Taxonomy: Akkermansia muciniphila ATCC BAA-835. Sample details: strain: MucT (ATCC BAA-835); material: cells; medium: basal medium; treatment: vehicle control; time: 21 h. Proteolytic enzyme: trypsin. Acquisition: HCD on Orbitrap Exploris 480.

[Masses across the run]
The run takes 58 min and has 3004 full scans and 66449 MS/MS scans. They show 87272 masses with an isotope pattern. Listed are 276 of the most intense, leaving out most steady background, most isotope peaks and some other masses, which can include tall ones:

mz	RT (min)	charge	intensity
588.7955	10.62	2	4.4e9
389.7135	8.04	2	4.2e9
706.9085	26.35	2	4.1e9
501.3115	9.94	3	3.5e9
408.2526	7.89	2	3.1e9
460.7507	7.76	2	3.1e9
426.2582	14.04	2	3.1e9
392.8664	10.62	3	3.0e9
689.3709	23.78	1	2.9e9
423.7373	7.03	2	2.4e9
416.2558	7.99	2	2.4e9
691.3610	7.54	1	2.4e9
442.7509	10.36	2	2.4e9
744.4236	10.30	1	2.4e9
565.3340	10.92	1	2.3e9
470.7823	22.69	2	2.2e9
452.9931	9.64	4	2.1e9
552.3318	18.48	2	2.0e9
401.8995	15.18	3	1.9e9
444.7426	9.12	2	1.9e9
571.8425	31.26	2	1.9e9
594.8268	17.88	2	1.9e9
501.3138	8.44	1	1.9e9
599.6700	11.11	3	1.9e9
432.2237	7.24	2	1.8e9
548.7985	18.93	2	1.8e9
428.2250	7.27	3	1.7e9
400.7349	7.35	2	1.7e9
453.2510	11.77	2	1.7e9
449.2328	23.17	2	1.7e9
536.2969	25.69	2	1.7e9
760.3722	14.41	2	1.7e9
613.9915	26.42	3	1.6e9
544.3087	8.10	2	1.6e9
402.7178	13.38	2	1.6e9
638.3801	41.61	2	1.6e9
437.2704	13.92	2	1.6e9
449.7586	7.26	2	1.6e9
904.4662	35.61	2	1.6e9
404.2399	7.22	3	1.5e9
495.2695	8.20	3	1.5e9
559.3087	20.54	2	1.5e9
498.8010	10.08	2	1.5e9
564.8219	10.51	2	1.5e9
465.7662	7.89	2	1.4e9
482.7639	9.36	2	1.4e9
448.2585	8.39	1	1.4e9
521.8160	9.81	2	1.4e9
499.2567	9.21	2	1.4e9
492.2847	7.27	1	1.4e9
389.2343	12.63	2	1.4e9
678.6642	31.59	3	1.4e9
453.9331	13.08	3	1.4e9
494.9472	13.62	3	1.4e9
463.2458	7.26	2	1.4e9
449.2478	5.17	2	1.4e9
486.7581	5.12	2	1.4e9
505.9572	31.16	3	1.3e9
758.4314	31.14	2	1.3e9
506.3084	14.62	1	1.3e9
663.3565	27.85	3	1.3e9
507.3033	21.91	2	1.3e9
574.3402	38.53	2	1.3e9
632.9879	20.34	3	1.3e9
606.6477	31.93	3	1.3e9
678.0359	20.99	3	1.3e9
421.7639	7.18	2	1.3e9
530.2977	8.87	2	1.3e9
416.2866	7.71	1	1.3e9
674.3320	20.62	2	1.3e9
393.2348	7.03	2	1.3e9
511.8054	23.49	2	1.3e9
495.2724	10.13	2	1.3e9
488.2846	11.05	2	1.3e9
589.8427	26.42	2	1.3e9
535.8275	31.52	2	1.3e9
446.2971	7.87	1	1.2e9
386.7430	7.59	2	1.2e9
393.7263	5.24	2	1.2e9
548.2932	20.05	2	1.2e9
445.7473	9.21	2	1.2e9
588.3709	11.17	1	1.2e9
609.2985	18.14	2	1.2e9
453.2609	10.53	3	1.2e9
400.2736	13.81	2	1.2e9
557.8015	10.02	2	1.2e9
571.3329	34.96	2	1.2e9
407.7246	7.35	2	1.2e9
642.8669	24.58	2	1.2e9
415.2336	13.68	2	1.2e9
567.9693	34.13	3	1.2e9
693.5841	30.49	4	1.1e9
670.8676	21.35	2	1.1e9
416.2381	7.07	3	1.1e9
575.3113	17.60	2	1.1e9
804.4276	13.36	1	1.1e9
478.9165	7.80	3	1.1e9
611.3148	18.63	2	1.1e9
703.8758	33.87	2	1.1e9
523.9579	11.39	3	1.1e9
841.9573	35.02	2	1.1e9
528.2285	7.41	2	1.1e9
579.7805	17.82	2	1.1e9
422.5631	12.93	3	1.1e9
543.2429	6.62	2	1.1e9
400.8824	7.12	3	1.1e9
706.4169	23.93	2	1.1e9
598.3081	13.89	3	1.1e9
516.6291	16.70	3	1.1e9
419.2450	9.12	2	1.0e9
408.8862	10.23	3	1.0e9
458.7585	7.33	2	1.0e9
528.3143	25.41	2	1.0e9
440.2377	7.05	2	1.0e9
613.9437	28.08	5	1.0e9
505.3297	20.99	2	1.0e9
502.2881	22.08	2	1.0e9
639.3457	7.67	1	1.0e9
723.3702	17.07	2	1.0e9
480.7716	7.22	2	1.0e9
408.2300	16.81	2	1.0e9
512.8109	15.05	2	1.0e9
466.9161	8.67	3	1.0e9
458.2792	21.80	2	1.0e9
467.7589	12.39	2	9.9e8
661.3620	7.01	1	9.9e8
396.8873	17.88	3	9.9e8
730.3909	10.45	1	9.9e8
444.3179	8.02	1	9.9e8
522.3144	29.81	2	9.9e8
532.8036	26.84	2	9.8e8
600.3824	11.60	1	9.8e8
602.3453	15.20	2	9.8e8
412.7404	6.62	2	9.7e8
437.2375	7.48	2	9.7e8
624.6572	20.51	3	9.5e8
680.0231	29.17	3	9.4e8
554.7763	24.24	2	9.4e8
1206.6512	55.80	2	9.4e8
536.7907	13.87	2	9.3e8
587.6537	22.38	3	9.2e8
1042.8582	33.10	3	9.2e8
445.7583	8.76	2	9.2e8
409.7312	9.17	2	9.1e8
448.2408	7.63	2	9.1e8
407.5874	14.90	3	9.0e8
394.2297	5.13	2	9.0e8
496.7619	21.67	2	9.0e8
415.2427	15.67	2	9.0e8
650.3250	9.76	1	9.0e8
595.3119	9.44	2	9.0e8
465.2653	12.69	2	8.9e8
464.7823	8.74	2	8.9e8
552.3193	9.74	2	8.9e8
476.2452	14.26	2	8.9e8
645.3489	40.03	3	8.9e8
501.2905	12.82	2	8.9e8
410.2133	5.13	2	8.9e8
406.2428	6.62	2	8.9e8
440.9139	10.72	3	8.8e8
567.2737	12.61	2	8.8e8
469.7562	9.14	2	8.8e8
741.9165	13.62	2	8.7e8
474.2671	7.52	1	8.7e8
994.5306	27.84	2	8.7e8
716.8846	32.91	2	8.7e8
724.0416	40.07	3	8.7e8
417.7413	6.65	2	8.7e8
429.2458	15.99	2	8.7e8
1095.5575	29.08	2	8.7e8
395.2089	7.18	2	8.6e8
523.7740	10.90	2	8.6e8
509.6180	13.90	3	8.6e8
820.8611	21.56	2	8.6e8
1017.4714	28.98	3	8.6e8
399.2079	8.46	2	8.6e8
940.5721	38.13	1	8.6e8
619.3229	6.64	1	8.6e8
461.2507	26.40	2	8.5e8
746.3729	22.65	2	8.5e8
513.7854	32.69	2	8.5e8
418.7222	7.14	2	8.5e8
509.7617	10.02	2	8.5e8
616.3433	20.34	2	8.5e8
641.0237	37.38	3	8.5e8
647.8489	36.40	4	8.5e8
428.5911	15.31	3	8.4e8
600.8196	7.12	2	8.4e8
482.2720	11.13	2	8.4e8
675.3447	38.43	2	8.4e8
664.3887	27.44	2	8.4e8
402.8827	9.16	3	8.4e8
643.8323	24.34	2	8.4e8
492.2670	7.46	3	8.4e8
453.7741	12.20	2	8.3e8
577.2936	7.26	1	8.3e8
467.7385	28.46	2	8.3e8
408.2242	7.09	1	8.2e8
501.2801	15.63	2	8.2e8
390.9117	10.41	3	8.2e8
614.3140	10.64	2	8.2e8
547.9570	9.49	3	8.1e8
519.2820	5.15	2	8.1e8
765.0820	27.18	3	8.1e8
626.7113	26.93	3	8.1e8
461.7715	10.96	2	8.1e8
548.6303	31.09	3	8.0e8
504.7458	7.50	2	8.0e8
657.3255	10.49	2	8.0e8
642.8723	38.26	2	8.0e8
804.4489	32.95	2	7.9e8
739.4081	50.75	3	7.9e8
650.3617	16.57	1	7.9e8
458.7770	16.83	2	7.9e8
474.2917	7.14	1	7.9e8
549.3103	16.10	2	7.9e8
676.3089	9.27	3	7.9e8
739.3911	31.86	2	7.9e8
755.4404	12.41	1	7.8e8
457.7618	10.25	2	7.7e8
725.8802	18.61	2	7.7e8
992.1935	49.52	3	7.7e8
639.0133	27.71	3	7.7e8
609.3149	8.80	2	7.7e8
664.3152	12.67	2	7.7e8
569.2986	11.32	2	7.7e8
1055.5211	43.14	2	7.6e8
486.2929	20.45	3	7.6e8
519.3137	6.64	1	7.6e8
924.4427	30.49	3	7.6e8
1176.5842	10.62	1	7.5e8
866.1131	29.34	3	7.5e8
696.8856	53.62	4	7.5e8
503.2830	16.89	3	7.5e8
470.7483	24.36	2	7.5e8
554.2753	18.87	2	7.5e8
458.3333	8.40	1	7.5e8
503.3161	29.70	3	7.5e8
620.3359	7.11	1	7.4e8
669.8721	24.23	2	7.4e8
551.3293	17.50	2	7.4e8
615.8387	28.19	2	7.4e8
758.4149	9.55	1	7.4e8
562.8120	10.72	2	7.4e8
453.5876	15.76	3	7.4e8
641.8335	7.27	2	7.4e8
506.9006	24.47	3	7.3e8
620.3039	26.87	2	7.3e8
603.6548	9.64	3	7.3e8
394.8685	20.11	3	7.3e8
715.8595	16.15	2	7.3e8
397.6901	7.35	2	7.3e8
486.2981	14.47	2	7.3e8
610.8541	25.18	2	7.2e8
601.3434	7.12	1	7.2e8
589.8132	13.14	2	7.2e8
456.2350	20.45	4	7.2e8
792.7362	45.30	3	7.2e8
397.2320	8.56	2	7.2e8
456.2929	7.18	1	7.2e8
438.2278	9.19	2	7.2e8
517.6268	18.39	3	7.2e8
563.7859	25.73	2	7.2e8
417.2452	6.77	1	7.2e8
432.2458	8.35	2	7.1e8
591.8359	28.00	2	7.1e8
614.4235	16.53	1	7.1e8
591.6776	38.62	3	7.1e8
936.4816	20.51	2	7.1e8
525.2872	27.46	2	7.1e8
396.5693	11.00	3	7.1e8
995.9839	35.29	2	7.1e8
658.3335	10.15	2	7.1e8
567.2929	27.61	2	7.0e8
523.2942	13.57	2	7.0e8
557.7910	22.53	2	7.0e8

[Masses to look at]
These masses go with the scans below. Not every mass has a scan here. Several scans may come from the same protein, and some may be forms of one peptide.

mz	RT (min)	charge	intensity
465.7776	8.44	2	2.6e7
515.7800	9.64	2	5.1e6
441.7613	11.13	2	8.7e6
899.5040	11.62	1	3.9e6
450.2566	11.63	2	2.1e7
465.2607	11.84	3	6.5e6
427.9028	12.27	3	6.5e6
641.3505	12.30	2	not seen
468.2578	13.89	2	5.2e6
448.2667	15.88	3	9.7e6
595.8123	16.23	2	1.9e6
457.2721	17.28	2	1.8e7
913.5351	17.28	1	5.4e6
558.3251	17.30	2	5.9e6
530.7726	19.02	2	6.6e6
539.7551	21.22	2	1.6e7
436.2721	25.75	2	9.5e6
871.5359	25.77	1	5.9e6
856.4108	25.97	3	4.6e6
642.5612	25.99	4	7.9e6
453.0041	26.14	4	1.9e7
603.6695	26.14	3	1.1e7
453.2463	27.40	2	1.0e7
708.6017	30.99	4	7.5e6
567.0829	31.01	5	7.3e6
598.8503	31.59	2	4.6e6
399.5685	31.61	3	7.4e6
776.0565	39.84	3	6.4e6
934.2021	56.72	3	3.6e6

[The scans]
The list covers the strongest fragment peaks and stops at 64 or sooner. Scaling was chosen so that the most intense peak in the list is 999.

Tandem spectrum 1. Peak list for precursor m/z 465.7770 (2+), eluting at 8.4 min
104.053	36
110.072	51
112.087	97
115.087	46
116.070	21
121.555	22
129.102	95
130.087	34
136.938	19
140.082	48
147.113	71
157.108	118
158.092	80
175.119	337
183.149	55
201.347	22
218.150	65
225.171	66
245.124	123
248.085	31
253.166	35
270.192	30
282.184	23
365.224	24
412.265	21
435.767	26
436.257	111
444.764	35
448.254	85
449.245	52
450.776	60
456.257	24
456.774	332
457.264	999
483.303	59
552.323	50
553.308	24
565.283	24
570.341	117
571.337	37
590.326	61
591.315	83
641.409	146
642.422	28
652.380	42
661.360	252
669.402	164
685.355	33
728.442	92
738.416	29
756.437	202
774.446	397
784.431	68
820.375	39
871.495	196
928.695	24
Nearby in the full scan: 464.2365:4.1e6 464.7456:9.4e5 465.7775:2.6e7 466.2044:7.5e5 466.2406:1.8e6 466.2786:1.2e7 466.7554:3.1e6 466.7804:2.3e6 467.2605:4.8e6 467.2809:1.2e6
Match: RLAAASVSR (prob. 0.99)
Source protein: RNA helicase (Amuc_0808, B2UQA6)
Interpreted peaks: {"y(1)": 175.119, "y(4)": 448.254, "y(6)": 590.326, "y(7)": 661.360, "y(8)": 774.446, "b(2)": 270.192, "b(4)": 412.265, "b(5)": 483.303, "b(6)": 570.341, "b(7)": 669.402, "b(8)": 756.437, "y(1)-H2O": 157.108, "y(1)-NH3": 158.092, "y(2)-NH3": 245.124, "b(2)-NH3": 253.166, "b(6)-H2O": 552.323, "b(6)-NH3": 553.308, "b(7)-NH3": 652.380, "b(8)-H2O": 738.416, "a(7)": 641.409, "a(8)": 728.442, "p-H2O++": 456.774, "p-NH3++": 457.264, "immonium R-NH3": 112.087}

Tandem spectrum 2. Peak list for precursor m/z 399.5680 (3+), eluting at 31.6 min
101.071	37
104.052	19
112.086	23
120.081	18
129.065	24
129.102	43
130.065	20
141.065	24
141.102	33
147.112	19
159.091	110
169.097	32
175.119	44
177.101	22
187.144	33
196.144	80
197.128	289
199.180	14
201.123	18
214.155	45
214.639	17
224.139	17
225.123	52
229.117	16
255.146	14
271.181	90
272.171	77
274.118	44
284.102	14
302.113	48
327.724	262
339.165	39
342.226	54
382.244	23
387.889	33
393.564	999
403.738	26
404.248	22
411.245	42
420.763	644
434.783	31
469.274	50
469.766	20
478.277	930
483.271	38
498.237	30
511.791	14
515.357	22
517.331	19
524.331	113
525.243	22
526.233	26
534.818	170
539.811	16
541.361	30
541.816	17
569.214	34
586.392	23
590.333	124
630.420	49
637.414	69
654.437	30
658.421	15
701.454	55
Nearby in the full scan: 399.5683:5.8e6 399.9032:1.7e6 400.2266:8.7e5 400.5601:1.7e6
Match: QLDWLLRPR (prob. 0.99)
Source protein: RNA helicase (Amuc_0808, B2UQA6)
Interpreted peaks: {"y(1)": 175.119, "y(2)": 272.171, "y(3)++": 214.639, "y(4)": 541.361, "y(4)++": 271.181, "y(5)": 654.437, "y(5)++": 327.724, "y(6)++": 420.763, "y(7)++": 478.277, "y(8)++": 534.818, "b(8)++": 511.791, "y(2)-NH3": 255.146, "y(3)-NH3": 411.245, "y(4)-NH3": 524.331, "y(5)-NH3": 637.414, "y(7)-H2O++": 469.274, "y(7)-NH3++": 469.766, "b(2)-H2O": 224.139, "b(2)-NH3": 225.123, "b(3)-H2O": 339.165, "b(4)-H2O": 525.243, "b(4)-NH3": 526.233, "a(1)": 101.071, "a(2)": 214.155, "p-H2O+++": 393.564, "int(LD-CO)": 201.123, "int(LD)": 229.117, "int(DW-CO)": 274.118, "int(DW)": 302.113, "immonium R-NH3": 112.086, "immonium W": 159.091}

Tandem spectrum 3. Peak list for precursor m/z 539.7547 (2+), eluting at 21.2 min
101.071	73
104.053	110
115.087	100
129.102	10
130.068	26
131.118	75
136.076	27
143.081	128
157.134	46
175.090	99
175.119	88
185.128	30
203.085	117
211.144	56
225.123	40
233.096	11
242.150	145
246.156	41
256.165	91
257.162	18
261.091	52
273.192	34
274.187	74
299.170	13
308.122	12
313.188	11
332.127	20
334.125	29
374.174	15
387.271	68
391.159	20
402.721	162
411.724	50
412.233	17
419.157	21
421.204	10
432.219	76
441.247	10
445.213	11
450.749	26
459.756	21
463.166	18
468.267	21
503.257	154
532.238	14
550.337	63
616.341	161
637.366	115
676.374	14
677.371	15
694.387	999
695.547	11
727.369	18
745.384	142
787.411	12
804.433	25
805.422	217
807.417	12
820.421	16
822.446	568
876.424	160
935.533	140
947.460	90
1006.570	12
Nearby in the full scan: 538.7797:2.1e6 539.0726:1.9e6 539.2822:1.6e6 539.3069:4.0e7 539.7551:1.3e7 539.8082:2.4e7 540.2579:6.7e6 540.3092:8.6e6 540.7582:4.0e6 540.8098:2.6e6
Match: MAMELAGEAR (prob. 0.99)
Source protein: RNA helicase (Amuc_0808, B2UQA6)
Interpreted peaks: {"y(1)": 175.119, "y(2)": 246.156, "y(4)": 432.219, "y(5)": 503.257, "y(6)": 616.341, "y(7)": 745.384, "y(8)": 876.424, "y(9)": 947.460, "b(2)": 203.085, "b(3)": 334.125, "b(4)": 463.166, "y(7)-H2O": 727.369, "a(2)": 175.090, "int(LAG)": 242.150, "int(AME)": 332.127, "int(MEL)": 374.174, "int(AMEL)": 445.213, "immonium M": 104.053}
Likely also present: AALQGSYIVR/2 at m/z 539.31, with b(2) 143.081, b(3) 256.165, y(2) 274.187, y(3) 387.271, b(5) 441.247, y(4) 550.337, y(5) 637.366, y(6) 694.387, y(7) 822.446, y(8) 935.533, y(9) 1006.570

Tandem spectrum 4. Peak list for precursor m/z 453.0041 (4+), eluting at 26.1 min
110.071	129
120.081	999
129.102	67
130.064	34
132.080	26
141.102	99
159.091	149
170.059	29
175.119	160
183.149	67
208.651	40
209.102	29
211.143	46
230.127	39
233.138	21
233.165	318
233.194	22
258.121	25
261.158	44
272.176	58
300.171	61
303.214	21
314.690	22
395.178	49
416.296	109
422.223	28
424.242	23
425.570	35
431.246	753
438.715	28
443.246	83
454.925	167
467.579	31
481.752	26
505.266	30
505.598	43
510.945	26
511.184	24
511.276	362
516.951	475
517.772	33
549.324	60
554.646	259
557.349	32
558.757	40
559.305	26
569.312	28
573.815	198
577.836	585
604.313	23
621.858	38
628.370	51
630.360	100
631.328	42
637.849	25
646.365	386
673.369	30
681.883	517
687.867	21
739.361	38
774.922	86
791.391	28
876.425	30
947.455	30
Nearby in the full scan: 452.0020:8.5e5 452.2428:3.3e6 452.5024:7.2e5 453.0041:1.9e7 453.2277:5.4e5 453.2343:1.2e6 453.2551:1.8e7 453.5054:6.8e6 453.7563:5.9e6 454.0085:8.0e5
Match: FLWAHGAERLPDLKR (prob. 0.99)
Source protein: RNA helicase (Amuc_0808, B2UQA6)
Interpreted peaks: {"y(1)": 175.119, "y(2)": 303.214, "y(3)": 416.296, "y(3)++": 208.651, "y(5)++": 314.690, "y(9)++": 549.324, "y(10)++": 577.836, "y(11)++": 646.365, "y(11)+++": 431.246, "y(12)++": 681.883, "y(12)+++": 454.925, "y(13)++": 774.922, "y(13)+++": 516.951, "y(14)+++": 554.646, "b(2)": 261.158, "y(11)-NH3++": 637.849, "y(12)-NH3++": 673.369, "b(11)-NH3++": 631.328, "a(2)": 233.165, "int(LP-CO)": 183.149, "int(AH)": 209.102, "int(LP)": 211.143, "int(WA-CO)": 230.127, "int(WA)": 258.121, "int(LW-CO)": 272.176, "int(LW)": 300.171, "immonium H": 110.071, "immonium F": 120.081, "immonium W": 159.091}

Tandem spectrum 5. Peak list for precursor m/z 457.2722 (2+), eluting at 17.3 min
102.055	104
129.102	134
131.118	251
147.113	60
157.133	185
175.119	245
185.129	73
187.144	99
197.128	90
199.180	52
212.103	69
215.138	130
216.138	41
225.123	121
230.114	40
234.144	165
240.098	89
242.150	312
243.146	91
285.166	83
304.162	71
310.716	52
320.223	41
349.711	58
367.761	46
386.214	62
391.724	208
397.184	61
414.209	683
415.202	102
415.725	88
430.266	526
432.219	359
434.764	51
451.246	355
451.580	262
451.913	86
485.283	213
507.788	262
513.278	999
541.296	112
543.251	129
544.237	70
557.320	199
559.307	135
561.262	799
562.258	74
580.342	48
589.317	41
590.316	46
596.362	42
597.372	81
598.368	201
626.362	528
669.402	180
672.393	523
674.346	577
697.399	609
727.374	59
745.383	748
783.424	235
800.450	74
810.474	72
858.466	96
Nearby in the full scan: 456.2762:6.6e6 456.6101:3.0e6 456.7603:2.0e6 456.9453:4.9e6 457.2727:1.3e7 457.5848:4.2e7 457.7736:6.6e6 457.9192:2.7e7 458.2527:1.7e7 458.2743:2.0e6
Match: LQIEPVSK (prob. 0.99)
Source protein: RNA helicase (Amuc_0808, B2UQA6)
Interpreted peaks: {"y(1)": 147.113, "y(2)": 234.144, "y(4)": 430.266, "y(5)": 559.307, "y(6)": 672.393, "y(7)": 800.450, "b(2)": 242.150, "y(1)-H2O": 129.102, "y(5)-H2O": 541.296, "y(7)-NH3": 783.424, "y(7)-H2O++": 391.724, "b(2)-NH3": 225.123, "immonium E": 102.055}
Likely also present: RQEVIALEQER/3 at m/z 457.58, with y(1) 175.119, b(2) 285.166, y(2) 304.162, b(3) 414.209, y(3) 432.219, b(4) 513.278, y(4) 561.262, b(5) 626.362, y(5) 674.346, b(6) 697.399, y(6) 745.383, y(7) 858.466

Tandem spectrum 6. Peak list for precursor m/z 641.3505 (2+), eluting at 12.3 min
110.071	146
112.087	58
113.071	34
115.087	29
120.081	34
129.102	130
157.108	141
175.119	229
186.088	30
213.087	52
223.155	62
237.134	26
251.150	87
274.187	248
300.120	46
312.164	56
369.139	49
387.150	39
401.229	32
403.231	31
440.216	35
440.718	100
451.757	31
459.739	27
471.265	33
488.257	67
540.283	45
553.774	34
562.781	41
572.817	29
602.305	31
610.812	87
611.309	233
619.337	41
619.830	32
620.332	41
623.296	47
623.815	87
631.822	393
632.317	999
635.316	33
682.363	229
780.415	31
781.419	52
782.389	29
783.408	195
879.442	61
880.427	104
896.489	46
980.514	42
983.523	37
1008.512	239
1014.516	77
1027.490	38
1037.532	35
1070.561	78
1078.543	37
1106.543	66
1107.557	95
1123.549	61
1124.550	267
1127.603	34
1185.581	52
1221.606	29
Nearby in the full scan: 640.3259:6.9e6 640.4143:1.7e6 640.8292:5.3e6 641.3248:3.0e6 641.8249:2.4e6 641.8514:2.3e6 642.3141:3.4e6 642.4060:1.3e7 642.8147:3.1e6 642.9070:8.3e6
Match: HLETLREEVR (prob. 0.99)
Source protein: RNA helicase (Amuc_0808, B2UQA6)
Interpreted peaks: {"y(1)": 175.119, "y(2)": 274.187, "y(3)": 403.231, "y(6)++": 401.229, "y(7)++": 451.757, "y(9)++": 572.817, "b(2)": 251.150, "b(8)": 1008.512, "y(1)-H2O": 157.108, "y(8)-NH3": 1014.516, "y(9)-NH3": 1127.603, "a(2)": 223.155, "a(8)": 980.514, "immonium H": 110.071, "immonium R-NH3": 112.087}

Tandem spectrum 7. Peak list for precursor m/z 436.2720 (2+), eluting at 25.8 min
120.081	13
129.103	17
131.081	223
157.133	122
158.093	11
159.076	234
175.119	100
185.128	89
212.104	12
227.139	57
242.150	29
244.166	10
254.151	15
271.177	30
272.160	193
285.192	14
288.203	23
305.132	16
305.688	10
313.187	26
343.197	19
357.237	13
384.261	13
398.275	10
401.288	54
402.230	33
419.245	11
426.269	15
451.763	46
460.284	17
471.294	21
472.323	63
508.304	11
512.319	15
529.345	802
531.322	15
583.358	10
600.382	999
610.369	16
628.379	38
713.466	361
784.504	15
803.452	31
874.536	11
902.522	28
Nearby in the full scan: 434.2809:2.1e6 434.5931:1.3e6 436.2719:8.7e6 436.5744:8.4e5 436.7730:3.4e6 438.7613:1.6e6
Match: SALAGALLR (prob. 0.99)
Source protein: RNA helicase (Amuc_0808, B2UQA6)
Interpreted peaks: {"y(1)": 175.119, "y(2)": 288.203, "y(3)": 401.288, "y(4)": 472.323, "y(5)": 529.345, "y(6)": 600.382, "y(7)": 713.466, "y(7)++": 357.237, "y(8)": 784.504, "b(2)": 159.076, "b(3)": 272.160, "b(4)": 343.197, "y(1)-NH3": 158.093, "y(2)-NH3": 271.177, "y(3)-NH3": 384.261, "y(5)-NH3": 512.319, "y(6)-NH3": 583.358, "b(3)-H2O": 254.151, "a(2)": 131.081, "a(3)": 244.166, "int(AL-CO)": 157.133, "int(AL)": 185.128, "int(LAG)": 242.150, "int(ALAG)": 313.187}

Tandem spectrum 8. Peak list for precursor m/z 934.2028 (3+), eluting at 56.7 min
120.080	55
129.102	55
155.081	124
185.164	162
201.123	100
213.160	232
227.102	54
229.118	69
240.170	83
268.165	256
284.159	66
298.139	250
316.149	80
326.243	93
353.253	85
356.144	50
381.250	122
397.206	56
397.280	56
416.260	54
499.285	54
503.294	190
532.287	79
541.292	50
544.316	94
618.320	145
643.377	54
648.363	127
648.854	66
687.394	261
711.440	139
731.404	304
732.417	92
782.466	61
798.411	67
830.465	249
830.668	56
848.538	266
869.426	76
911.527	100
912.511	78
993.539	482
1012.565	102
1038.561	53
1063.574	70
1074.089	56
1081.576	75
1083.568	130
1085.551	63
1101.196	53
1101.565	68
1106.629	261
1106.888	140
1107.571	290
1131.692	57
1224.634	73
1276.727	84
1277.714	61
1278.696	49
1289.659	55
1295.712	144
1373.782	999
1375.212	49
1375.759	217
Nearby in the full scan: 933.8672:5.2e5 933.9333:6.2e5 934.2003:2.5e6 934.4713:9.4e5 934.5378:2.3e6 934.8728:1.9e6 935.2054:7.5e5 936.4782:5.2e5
Match: IVLATNVAETSLTIPGIIYVIDSGLAR picked at isotope +1 (prob. 0.99)
Source protein: RNA helicase (Amuc_0808, B2UQA6)
Interpreted peaks: {"y(4)": 416.260, "y(5)": 503.294, "y(6)": 618.320, "y(7)": 731.404, "y(8)": 830.465, "y(9)": 993.539, "y(10)": 1106.629, "y(12)": 1276.727, "y(13)": 1373.782, "y(13)++": 687.394, "b(2)": 213.160, "b(3)": 326.243, "b(4)": 397.280, "b(7)": 711.440, "b(9)": 911.527, "b(10)": 1012.565, "b(13)-H2O": 1295.712, "a(2)": 185.164, "int(PG)": 155.081, "int(SL)": 201.123, "int(ID)": 229.118, "int(IPG)": 268.165, "int(IDS-H2O)": 298.139, "int(IDS)": 316.149, "int(IPGI)": 381.250, "int(PGIIY)": 544.316, "int(PGIIYV)": 643.377}

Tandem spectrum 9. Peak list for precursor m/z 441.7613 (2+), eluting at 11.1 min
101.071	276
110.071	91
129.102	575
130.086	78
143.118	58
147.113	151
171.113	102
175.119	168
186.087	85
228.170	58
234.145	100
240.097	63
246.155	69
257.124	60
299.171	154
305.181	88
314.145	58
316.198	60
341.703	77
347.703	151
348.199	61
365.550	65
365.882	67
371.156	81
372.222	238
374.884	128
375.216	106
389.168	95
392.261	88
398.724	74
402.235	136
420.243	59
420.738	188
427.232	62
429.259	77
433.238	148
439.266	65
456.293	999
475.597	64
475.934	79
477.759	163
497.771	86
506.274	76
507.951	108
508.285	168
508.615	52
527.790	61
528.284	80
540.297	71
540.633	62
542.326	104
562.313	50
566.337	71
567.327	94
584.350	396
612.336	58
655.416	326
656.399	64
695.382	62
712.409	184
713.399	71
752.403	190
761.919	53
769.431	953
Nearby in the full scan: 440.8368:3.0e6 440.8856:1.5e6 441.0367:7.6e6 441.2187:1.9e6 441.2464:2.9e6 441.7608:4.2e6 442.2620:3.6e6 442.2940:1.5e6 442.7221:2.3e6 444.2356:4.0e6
Match: IGQQPLAR (prob. 0.99)
Source protein: RNA helicase (Amuc_0808, B2UQA6)
Interpreted peaks: {"y(1)": 175.119, "y(2)": 246.155, "y(4)": 456.293, "y(5)": 584.350, "y(6)": 712.409, "y(7)": 769.431, "b(2)": 171.113, "b(3)": 299.171, "b(4)": 427.232, "y(4)-NH3": 439.266, "y(5)-NH3": 567.327, "y(6)-NH3": 695.382, "y(6)-NH3++": 348.199, "y(7)-NH3": 752.403, "b(5)-H2O": 506.274, "a(2)": 143.118, "int(GQ)": 186.087, "int(QQ)": 257.124, "int(GQQ)": 314.145, "immonium Q": 101.071}

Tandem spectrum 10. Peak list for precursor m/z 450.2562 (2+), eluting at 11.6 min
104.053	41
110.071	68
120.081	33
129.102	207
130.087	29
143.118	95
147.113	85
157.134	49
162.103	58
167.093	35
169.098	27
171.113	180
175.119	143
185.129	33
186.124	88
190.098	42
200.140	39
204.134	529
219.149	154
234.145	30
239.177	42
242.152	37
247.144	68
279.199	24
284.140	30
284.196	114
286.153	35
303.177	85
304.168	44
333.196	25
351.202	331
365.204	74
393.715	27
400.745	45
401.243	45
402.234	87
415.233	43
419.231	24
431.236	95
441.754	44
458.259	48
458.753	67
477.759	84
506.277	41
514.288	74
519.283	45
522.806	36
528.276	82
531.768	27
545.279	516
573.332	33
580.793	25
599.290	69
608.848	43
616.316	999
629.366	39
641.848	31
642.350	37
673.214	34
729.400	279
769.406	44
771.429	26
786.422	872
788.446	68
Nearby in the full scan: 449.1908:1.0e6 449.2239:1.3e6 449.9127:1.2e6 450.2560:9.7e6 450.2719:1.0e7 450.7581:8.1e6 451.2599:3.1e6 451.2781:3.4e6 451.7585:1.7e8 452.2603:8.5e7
Match: LGLANQQR (prob. 0.99)
Source protein: RNA helicase (Amuc_0808, B2UQA6)
Interpreted peaks: {"y(1)": 175.119, "y(2)": 303.177, "y(3)": 431.236, "y(4)": 545.279, "y(5)": 616.316, "y(6)": 729.400, "y(6)++": 365.204, "y(7)": 786.422, "y(7)++": 393.715, "b(2)": 171.113, "b(3)": 284.196, "y(2)-NH3": 286.153, "y(5)-NH3": 599.290, "a(2)": 143.118, "int(LA-CO)": 157.134, "int(LA)": 185.129, "int(GLA)": 242.152}

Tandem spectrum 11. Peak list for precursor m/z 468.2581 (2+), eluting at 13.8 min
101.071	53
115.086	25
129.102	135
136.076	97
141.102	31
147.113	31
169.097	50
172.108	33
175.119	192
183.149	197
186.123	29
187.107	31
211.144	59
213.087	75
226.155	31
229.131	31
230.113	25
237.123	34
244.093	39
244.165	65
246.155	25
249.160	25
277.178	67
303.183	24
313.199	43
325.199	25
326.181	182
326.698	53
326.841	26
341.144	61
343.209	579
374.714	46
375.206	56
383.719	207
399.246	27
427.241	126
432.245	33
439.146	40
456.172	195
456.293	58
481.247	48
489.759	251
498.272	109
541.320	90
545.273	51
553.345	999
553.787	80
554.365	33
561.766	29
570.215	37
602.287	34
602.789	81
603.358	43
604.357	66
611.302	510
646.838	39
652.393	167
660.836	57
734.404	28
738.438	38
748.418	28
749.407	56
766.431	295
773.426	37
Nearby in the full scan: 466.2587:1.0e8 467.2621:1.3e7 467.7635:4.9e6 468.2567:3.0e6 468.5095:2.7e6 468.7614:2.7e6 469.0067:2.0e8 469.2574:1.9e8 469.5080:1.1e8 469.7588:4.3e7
Match: VSRYSPAR (prob. 0.90)
Source protein: RNA helicase (Amuc_0808, B2UQA6)
Interpreted peaks: {"y(1)": 175.119, "y(2)": 246.155, "y(6)": 749.407, "y(6)++": 375.206, "b(2)": 187.107, "b(3)": 343.209, "y(2)-NH3": 229.131, "b(2)-H2O": 169.097, "b(3)-H2O": 325.199, "b(3)-NH3": 326.181, "immonium Y": 136.076}
Likely also present: VGRNPKNPDQDVPIPAR/4 at m/z 469.01, with b(3) 313.199, b(4) 427.241, y(4) 456.293, y(5) 553.345, b(7) 766.431

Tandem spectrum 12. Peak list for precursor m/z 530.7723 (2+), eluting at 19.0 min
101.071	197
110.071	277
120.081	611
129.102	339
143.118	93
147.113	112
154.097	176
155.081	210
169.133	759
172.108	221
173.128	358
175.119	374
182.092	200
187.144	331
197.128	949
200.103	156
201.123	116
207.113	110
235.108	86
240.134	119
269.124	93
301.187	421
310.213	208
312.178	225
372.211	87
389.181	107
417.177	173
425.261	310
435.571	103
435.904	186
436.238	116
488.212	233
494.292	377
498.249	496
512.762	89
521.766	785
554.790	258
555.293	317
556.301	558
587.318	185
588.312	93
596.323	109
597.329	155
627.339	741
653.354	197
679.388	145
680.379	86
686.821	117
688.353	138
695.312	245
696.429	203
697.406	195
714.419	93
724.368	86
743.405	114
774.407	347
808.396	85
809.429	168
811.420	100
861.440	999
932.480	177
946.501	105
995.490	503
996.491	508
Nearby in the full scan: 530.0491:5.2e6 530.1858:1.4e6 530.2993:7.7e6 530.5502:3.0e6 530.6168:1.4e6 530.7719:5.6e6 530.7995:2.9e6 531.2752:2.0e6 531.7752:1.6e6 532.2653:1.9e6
Match: QASFAMIHR (prob. 0.99)
Source protein: RNA helicase (Amuc_0808, B2UQA6)
Interpreted peaks: {"y(1)": 175.119, "y(2)": 312.178, "y(3)": 425.261, "y(4)": 556.301, "y(5)": 627.339, "y(6)": 774.407, "y(7)": 861.440, "y(8)": 932.480, "b(2)": 200.103, "b(2)-H2O": 182.092, "b(3)-H2O": 269.124, "b(4)-NH3": 417.177, "b(5)-NH3": 488.212, "a(1)": 101.071, "a(2)": 172.108, "p-H2O++": 521.766, "immonium H": 110.071, "immonium F": 120.081}
Likely also present: QKTVVGTVPVLPSSHGTQPGK/4 at m/z 530.05, with y(1) 147.113, y(3) 301.187, y(6) 587.318, b(7) 714.419, y(7) 724.368, y(10) 995.490

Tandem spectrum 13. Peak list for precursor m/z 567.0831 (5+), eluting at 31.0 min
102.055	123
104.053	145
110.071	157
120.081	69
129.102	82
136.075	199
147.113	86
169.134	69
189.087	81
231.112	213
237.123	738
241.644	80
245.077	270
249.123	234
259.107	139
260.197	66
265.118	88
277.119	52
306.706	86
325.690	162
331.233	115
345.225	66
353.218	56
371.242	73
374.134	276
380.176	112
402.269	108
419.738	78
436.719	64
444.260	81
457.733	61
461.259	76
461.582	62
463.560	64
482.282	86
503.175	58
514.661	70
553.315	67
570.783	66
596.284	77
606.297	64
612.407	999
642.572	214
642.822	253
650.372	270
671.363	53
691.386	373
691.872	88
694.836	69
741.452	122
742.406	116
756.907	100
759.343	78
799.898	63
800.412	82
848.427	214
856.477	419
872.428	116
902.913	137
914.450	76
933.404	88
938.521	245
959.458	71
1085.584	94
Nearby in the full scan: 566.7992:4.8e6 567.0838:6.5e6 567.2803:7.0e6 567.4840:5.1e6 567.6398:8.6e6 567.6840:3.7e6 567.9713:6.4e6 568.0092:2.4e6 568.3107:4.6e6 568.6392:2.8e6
Match: TYPVDFHYLPPLHDDEELPAHVAR (prob. 0.90)
Source protein: RNA helicase (Amuc_0808, B2UQA6)
Interpreted peaks: {"y(3)": 345.225, "y(4)": 482.282, "y(4)++": 241.644, "y(5)": 553.315, "y(6)": 650.372, "y(6)++": 325.690, "y(12)++": 694.836, "y(12)+++": 463.560, "y(14)++": 799.898, "b(2)": 265.118, "a(2)": 237.123, "int(PVDFH)": 596.284, "int(PVDFHY)": 759.343, "immonium E": 102.055, "immonium H": 110.071, "immonium F": 120.081, "immonium Y": 136.075}
Likely also present: TSMPAKFPVANWPVR/3 at m/z 567.64, with b(2) 189.087, y(3) 371.242, y(5) 671.363, y(8) 938.521, y(9) 1085.584

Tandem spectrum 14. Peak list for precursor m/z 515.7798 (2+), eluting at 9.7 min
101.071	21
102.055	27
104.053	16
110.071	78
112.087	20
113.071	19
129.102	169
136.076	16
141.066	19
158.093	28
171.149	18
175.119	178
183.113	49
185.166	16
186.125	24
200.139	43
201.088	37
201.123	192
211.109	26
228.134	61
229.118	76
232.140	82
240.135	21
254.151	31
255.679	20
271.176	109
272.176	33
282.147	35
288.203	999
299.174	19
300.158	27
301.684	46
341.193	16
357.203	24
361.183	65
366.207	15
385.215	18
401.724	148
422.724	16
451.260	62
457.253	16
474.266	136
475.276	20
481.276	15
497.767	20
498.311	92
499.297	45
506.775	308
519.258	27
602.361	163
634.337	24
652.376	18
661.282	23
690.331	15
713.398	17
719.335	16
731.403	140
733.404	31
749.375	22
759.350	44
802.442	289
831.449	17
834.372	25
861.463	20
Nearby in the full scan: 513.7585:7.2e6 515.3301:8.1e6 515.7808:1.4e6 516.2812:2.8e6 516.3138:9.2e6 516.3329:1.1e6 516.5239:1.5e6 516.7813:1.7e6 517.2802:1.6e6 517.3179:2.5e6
Match: EVAEKLEGR (prob. 0.99)
Source protein: RNA helicase (Amuc_0808, B2UQA6)
Interpreted peaks: {"y(1)": 175.119, "y(2)": 232.140, "y(3)": 361.183, "y(4)": 474.266, "y(5)": 602.361, "y(5)++": 301.684, "y(6)": 731.403, "y(6)++": 366.207, "y(7)": 802.442, "y(7)++": 401.724, "y(8)++": 451.260, "b(2)": 229.118, "b(3)": 300.158, "y(1)-NH3": 158.093, "y(6)-H2O": 713.398, "y(6)-H2O++": 357.203, "b(2)-H2O": 211.109, "b(3)-H2O": 282.147, "a(1)": 102.055, "a(2)": 201.123, "p-H2O++": 506.775, "int(AE)": 201.088, "immonium R-NH3": 112.087}

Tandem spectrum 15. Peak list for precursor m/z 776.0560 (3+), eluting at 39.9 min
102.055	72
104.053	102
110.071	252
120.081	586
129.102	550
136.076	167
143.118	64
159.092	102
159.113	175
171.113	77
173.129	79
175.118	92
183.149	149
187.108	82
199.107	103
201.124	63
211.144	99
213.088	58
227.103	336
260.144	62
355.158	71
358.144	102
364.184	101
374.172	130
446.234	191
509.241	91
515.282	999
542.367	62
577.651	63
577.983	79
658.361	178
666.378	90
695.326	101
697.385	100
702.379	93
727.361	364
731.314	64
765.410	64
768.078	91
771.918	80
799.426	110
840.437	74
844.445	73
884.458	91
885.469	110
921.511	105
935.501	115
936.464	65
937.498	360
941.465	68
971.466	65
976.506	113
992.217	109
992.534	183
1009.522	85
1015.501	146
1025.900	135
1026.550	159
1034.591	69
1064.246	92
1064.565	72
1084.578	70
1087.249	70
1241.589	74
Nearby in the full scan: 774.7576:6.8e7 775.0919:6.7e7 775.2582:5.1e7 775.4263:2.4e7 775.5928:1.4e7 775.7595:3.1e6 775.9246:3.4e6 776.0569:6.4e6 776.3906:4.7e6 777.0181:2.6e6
Match: MKDLGLPEMPEFPLPDPPSSK picked at isotope +1 (prob. 0.90)
Source protein: RNA helicase (Amuc_0808, B2UQA6)
Interpreted peaks: {"y(5)": 515.282, "y(7)": 727.361, "y(7)++": 364.184, "y(8)": 840.437, "y(9)": 937.498, "y(10)": 1084.578, "b(2)": 260.144, "b(6)": 658.361, "b(8)": 884.458, "b(9)": 1015.501, "b(11)": 1241.589, "y(1)-H2O": 129.102, "b(3)-NH3": 358.144, "int(PEF)": 374.172, "immonium E": 102.055, "immonium M": 104.053, "immonium F": 120.081}

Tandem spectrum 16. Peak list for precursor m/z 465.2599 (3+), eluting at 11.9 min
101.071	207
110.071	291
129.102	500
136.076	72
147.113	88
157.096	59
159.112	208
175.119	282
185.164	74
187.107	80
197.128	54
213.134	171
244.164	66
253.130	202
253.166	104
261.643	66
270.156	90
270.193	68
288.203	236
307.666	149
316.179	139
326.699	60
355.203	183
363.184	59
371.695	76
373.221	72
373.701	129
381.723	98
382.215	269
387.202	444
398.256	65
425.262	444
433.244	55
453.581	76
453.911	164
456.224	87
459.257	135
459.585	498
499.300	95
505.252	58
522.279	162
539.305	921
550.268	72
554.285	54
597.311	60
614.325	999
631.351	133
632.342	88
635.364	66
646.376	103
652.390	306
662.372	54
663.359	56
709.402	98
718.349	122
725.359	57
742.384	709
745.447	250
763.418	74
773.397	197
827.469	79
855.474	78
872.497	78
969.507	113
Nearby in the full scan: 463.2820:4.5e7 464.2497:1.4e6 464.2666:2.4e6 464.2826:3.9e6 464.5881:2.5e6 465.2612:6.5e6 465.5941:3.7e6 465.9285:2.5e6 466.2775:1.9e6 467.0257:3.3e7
Match: LRQTDQLNHLR (prob. 0.99)
Source protein: RNA helicase (Amuc_0808, B2UQA6)
Interpreted peaks: {"y(1)": 175.119, "y(2)": 288.203, "y(3)": 425.262, "y(3)++": 213.134, "y(4)": 539.305, "y(4)++": 270.156, "y(5)": 652.390, "y(5)++": 326.699, "b(2)": 270.193, "b(3)": 398.256, "b(4)": 499.300, "b(5)": 614.325, "b(5)++": 307.666, "b(6)": 742.384, "b(6)++": 371.695, "b(7)": 855.474, "b(8)": 969.507, "y(4)-NH3": 522.279, "y(4)-NH3++": 261.643, "y(5)-NH3": 635.364, "y(6)-NH3": 763.418, "y(6)-NH3++": 382.215, "y(9)-NH3++": 554.285, "b(2)-NH3": 253.166, "b(6)-NH3": 725.359, "b(6)-NH3++": 363.184, "a(7)": 827.469, "p-H2O+++": 459.257, "p-NH3+++": 459.585, "immonium Q": 101.071, "immonium H": 110.071}

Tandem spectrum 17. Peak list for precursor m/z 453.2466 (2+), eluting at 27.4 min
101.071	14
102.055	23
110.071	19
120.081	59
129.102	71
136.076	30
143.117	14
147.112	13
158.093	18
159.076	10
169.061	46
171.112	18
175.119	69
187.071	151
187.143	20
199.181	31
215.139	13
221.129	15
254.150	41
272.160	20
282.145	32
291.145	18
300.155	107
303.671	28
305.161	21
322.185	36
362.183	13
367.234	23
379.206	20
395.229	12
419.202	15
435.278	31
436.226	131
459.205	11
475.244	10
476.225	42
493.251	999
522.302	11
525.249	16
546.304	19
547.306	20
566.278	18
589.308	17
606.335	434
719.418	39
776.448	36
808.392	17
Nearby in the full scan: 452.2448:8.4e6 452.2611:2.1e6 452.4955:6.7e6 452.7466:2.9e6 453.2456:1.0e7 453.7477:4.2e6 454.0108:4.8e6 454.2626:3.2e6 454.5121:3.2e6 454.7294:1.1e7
Match: EGLLGGGFR (prob. 0.99)
Source protein: RNA helicase (Amuc_0808, B2UQA6)
Interpreted peaks: {"y(1)": 175.119, "y(2)": 322.185, "y(3)": 379.206, "y(4)": 436.226, "y(5)": 493.251, "y(6)": 606.335, "y(6)++": 303.671, "y(7)": 719.418, "y(8)": 776.448, "b(2)": 187.071, "b(3)": 300.155, "y(1)-NH3": 158.093, "y(2)-NH3": 305.161, "y(3)-NH3": 362.183, "y(4)-NH3": 419.202, "y(5)-NH3": 476.225, "y(6)-NH3": 589.308, "b(2)-H2O": 169.061, "b(3)-H2O": 282.145, "b(4)-H2O": 395.229, "a(1)": 102.055, "a(2)": 159.076, "a(3)": 272.160, "int(GL-CO)": 143.117, "int(GL)": 171.112, "immonium F": 120.081}

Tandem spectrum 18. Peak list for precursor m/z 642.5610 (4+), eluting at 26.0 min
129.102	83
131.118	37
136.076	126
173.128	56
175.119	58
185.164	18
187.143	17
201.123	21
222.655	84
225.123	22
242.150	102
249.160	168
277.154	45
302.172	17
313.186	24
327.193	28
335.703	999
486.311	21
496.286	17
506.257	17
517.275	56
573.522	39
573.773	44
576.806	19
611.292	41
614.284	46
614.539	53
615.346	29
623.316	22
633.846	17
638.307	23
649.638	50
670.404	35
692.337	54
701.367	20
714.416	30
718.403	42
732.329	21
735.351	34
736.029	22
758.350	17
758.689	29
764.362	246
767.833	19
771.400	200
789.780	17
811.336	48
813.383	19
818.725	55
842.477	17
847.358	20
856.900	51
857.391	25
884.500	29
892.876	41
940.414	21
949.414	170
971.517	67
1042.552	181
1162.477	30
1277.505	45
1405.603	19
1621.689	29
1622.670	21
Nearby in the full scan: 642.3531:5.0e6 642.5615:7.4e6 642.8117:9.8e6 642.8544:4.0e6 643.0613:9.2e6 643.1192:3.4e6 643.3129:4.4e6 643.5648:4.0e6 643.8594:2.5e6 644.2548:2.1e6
Match: LYSEKDWEDRPDFTDPEIRR (prob. 0.99)
Source protein: RNA helicase (Amuc_0808, B2UQA6)
Interpreted peaks: {"y(1)": 175.119, "y(3)++": 222.655, "y(5)": 670.404, "y(5)++": 335.703, "y(8)++": 517.275, "y(10)++": 623.316, "y(11)++": 701.367, "y(12)+++": 506.257, "y(14)+++": 611.292, "y(15)+++": 649.638, "y(16)+++": 692.337, "y(17)+++": 735.351, "y(18)+++": 764.362, "y(18)++++": 573.522, "y(19)++++": 614.284, "b(2)": 277.154, "b(15)++": 949.414, "y(5)-NH3++": 327.193, "b(15)-H2O++": 940.414, "a(2)": 249.160, "p-NH3++++": 638.307, "int(PEIR)": 496.286, "immonium Y": 136.076, "y(18)++++ isotope": 573.773, "y(19)++++ isotope": 614.539}
Likely also present: LQASLPQELER/2 at m/z 642.35, with b(2) 242.150, b(3) 313.186, y(6) 771.400, y(8) 971.517, y(9) 1042.552

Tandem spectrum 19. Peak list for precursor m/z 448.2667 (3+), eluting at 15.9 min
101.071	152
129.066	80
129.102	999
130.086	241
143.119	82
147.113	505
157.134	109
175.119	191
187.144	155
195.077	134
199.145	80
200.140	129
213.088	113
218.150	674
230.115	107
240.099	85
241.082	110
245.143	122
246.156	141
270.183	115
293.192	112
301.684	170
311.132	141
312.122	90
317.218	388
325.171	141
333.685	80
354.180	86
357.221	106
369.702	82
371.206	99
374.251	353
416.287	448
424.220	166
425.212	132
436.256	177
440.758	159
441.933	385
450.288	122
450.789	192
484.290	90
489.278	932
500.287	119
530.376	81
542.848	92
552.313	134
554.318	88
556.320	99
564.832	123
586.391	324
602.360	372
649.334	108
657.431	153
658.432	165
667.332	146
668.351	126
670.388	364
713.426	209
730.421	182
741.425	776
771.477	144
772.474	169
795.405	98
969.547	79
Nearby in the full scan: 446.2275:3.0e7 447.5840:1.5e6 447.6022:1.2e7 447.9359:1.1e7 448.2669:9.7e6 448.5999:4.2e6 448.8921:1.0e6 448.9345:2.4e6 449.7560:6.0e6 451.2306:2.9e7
Match: TLREIGALDKAR (prob. 0.99)
Source protein: RNA helicase (Amuc_0808, B2UQA6)
Interpreted peaks: {"y(1)": 175.119, "y(2)": 246.156, "y(3)": 374.251, "y(4)": 489.278, "y(4)++": 245.143, "y(5)": 602.360, "y(5)++": 301.684, "y(7)": 730.421, "y(10)++": 564.832, "b(4)": 500.287, "b(6)": 670.388, "b(7)": 741.425, "b(9)": 969.547, "y(3)-NH3": 357.221, "y(10)-NH3++": 556.320, "a(2)": 187.144, "a(7)": 713.426}
Likely also present: QEALKNAGIVVAK/3 at m/z 447.60, with y(1) 147.113, y(2) 218.150, y(3) 317.218, y(4) 416.287, y(6) 586.391, y(7) 657.431, y(8) 771.477

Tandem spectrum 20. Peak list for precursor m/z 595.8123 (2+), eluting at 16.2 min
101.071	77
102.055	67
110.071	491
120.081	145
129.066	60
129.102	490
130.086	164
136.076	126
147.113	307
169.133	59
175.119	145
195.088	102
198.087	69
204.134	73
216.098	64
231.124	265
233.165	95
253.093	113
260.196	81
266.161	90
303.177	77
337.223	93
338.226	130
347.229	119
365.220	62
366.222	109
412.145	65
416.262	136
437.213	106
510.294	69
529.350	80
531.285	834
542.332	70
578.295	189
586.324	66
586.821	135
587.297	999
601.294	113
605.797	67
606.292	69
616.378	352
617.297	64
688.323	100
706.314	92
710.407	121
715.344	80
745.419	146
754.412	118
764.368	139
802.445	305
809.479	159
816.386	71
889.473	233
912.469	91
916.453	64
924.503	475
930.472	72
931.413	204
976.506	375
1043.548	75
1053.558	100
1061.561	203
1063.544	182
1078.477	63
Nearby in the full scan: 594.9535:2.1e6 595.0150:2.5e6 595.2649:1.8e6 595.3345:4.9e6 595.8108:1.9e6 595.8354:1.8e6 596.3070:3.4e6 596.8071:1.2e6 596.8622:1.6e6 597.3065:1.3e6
Match: HGLEPDGPLAGK (prob. 0.99)
Source protein: RNA helicase (Amuc_0808, B2UQA6)
Interpreted peaks: {"y(1)": 147.113, "y(2)": 204.134, "y(6)": 542.332, "y(8)": 754.412, "y(11)": 1053.558, "b(2)": 195.088, "b(4)": 437.213, "b(7)": 706.314, "b(9)": 916.453, "y(1)-H2O": 129.102, "y(1)-NH3": 130.086, "p-NH3++": 587.297, "immonium E": 102.055, "immonium H": 110.071}
Likely also present: KHDVSLYSLK/2 at m/z 595.33, with y(2) 260.196, b(2) 266.161, y(3) 347.229, y(4) 510.294, y(6) 710.407, y(7) 809.479, y(8) 924.503, b(8) 930.472, b(9) 1043.548, y(9) 1061.561

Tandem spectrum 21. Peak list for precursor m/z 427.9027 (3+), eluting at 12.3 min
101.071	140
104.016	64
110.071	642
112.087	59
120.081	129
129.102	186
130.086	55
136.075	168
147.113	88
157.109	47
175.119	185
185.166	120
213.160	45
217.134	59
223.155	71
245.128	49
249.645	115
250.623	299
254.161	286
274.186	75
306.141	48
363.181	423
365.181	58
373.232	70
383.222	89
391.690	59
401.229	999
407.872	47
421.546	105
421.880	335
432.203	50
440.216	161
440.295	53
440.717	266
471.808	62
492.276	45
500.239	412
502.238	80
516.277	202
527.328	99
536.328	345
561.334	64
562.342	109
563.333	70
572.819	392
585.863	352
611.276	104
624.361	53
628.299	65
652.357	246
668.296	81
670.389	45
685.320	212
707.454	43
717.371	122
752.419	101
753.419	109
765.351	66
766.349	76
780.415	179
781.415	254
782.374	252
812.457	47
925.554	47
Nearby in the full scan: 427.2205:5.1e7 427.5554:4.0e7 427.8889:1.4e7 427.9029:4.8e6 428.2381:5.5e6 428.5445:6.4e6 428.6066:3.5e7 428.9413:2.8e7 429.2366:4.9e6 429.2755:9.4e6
Same neutral mass as scan 6, at another charge and at about the same time. Shared peaks include scan 6's y(1), y(2), y(6)++ and y(9)++.
Match: HLETLREEVR (prob. 0.99)
Source protein: RNA helicase (Amuc_0808, B2UQA6)
Interpreted peaks: {"y(1)": 175.119, "y(2)": 274.186, "y(6)++": 401.229, "y(8)++": 516.277, "y(9)++": 572.819, "y(1)-H2O": 157.109, "a(2)": 223.155, "immonium H": 110.071, "immonium R-NH3": 112.087}
Likely also present: RPFPPGQHGMR/3 at m/z 427.22, with b(2) 254.161, y(3) 363.181, y(4) 500.239, y(5) 628.299, b(6) 652.357, y(6) 685.320, b(7) 780.415, y(7) 782.374

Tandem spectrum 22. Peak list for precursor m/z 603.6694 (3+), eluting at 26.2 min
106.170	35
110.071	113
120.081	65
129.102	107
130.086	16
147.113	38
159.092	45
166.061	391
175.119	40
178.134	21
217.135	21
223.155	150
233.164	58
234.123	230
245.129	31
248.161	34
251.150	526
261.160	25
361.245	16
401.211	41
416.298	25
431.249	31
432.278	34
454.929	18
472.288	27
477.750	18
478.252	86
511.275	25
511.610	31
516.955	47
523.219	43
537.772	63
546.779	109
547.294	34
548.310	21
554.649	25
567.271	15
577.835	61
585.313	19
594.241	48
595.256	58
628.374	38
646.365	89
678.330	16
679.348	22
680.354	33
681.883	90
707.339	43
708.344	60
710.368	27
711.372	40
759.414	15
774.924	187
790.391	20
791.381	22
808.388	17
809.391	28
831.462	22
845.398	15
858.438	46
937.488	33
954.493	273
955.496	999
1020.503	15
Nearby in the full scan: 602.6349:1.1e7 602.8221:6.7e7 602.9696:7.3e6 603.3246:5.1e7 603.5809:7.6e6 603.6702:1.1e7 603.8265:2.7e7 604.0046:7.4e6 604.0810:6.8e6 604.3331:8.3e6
Same neutral mass as scan 4, in a different charge state and at about the same time. Recurring here: scan 4's y(1), y(3), y(10)++, y(11)++, y(12)++, y(13)++, y(13)+++ and y(14)+++.
Match: FLWAHGAERLPDLKR (prob. 0.99)
Source protein: RNA helicase (Amuc_0808, B2UQA6)
Interpreted peaks: {"y(1)": 175.119, "y(3)": 416.298, "y(5)": 628.374, "y(10)++": 577.835, "y(11)++": 646.365, "y(12)++": 681.883, "y(13)++": 774.924, "y(13)+++": 516.955, "y(14)++": 831.462, "y(14)+++": 554.649, "b(2)": 261.160, "a(2)": 233.164, "immonium H": 110.071, "immonium F": 120.081, "immonium W": 159.092}
Likely also present: IHPFYDALTK/2 at m/z 602.82, with y(1) 147.113, y(2) 248.161, b(2) 251.150, y(3) 361.245, y(4) 432.278, y(6) 710.368, y(8) 954.493

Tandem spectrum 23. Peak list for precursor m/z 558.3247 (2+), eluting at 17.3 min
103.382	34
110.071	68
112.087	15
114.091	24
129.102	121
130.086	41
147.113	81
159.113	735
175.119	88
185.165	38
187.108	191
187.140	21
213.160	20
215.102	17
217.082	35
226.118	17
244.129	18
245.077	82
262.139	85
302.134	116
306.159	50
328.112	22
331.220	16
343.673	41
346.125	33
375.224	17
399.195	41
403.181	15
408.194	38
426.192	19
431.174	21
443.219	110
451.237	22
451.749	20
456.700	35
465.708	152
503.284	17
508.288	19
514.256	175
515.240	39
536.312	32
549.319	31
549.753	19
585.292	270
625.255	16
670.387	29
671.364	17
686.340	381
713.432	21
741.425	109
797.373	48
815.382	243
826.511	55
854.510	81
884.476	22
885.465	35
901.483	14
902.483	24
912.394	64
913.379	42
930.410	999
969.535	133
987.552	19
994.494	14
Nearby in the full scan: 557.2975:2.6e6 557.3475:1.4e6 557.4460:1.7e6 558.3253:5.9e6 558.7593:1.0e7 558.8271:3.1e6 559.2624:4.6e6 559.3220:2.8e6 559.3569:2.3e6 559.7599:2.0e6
Against scan 19, this peptide measures about 227.14 Da lighter. Recurring here: scan 19's b(6), b(7) and b(9). Moved by the same mass: scan 19's y(3) to 147.113 (y(1) here), y(4) to 262.139 (y(2) here), y(5) to 375.224 (y(3) here), y(7) to 503.284 (y(5) here).
Match: TLREIGALDK (prob. 0.90)
Source protein: RNA helicase (Amuc_0808, B2UQA6)
Interpreted peaks: {"y(1)": 147.113, "y(2)": 262.139, "y(3)": 375.224, "y(5)": 503.284, "b(6)": 670.387, "b(7)": 741.425, "b(8)": 854.510, "b(9)": 969.535, "y(1)-H2O": 129.102, "y(1)-NH3": 130.086, "y(2)-H2O": 244.129, "y(8)-NH3": 884.476, "a(7)": 713.432, "a(8)": 826.511, "p-H2O++": 549.319, "immonium R-NH3": 112.087}

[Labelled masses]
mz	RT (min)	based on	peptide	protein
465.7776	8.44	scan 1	RLAAASVSR	RNA helicase (B2UQA6)
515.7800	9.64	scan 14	EVAEKLEGR	RNA helicase (B2UQA6)
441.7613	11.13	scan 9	IGQQPLAR	RNA helicase (B2UQA6)
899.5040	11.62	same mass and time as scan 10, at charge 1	LGLANQQR	RNA helicase (B2UQA6)
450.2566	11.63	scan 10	LGLANQQR	RNA helicase (B2UQA6)
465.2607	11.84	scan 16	LRQTDQLNHLR	RNA helicase (B2UQA6)
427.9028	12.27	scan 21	HLETLREEVR	RNA helicase (B2UQA6)
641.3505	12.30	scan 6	HLETLREEVR	RNA helicase (B2UQA6)
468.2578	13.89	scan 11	VSRYSPAR	RNA helicase (B2UQA6)
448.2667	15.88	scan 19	TLREIGALDKAR	RNA helicase (B2UQA6)
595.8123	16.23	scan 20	HGLEPDGPLAGK	RNA helicase (B2UQA6)
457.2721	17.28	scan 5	LQIEPVSK	RNA helicase (B2UQA6)
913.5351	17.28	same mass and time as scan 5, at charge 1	LQIEPVSK	RNA helicase (B2UQA6)
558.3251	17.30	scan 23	TLREIGALDK	RNA helicase (B2UQA6)
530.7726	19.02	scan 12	QASFAMIHR	RNA helicase (B2UQA6)
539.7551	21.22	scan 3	MAMELAGEAR	RNA helicase (B2UQA6)
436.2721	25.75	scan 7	SALAGALLR	RNA helicase (B2UQA6)
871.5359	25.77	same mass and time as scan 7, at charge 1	SALAGALLR	RNA helicase (B2UQA6)
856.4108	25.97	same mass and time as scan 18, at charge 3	LYSEKDWEDRPDFTDPEIRR	RNA helicase (B2UQA6)
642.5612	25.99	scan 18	LYSEKDWEDRPDFTDPEIRR	RNA helicase (B2UQA6)
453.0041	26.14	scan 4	FLWAHGAERLPDLKR	RNA helicase (B2UQA6)
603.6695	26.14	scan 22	FLWAHGAERLPDLKR	RNA helicase (B2UQA6)
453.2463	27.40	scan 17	EGLLGGGFR	RNA helicase (B2UQA6)
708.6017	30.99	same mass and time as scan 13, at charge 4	TYPVDFHYLPPLHDDEELPAHVAR	RNA helicase (B2UQA6)
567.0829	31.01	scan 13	TYPVDFHYLPPLHDDEELPAHVAR	RNA helicase (B2UQA6)
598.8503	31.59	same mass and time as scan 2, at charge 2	QLDWLLRPR	RNA helicase (B2UQA6)
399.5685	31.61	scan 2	QLDWLLRPR	RNA helicase (B2UQA6)
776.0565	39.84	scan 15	MKDLGLPEMPEFPLPDPPSSK picked at isotope +1	RNA helicase (B2UQA6)
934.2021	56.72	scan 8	IVLATNVAETSLTIPGIIYVIDSGLAR picked at isotope +1	RNA helicase (B2UQA6)

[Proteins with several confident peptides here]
- Scans 1, 2, 3, 4, 5, 6, 7, 8, 9, 10, 11, 12, 13, 14, 15, 16, 17, 18, 19, 20, 21, 22 and 23: 21 peptides of RNA helicase (Amuc_0808, B2UQA6). These scans cover residues 44-53, 63-71, 184-207, 233-241, 255-262, 273-307, 312-319, 340-389, 397-408, 549-557, 687-695, 703-712, 868-879, 1009-1019, 1121-1144 and 1156-1163 of its 1231 residues.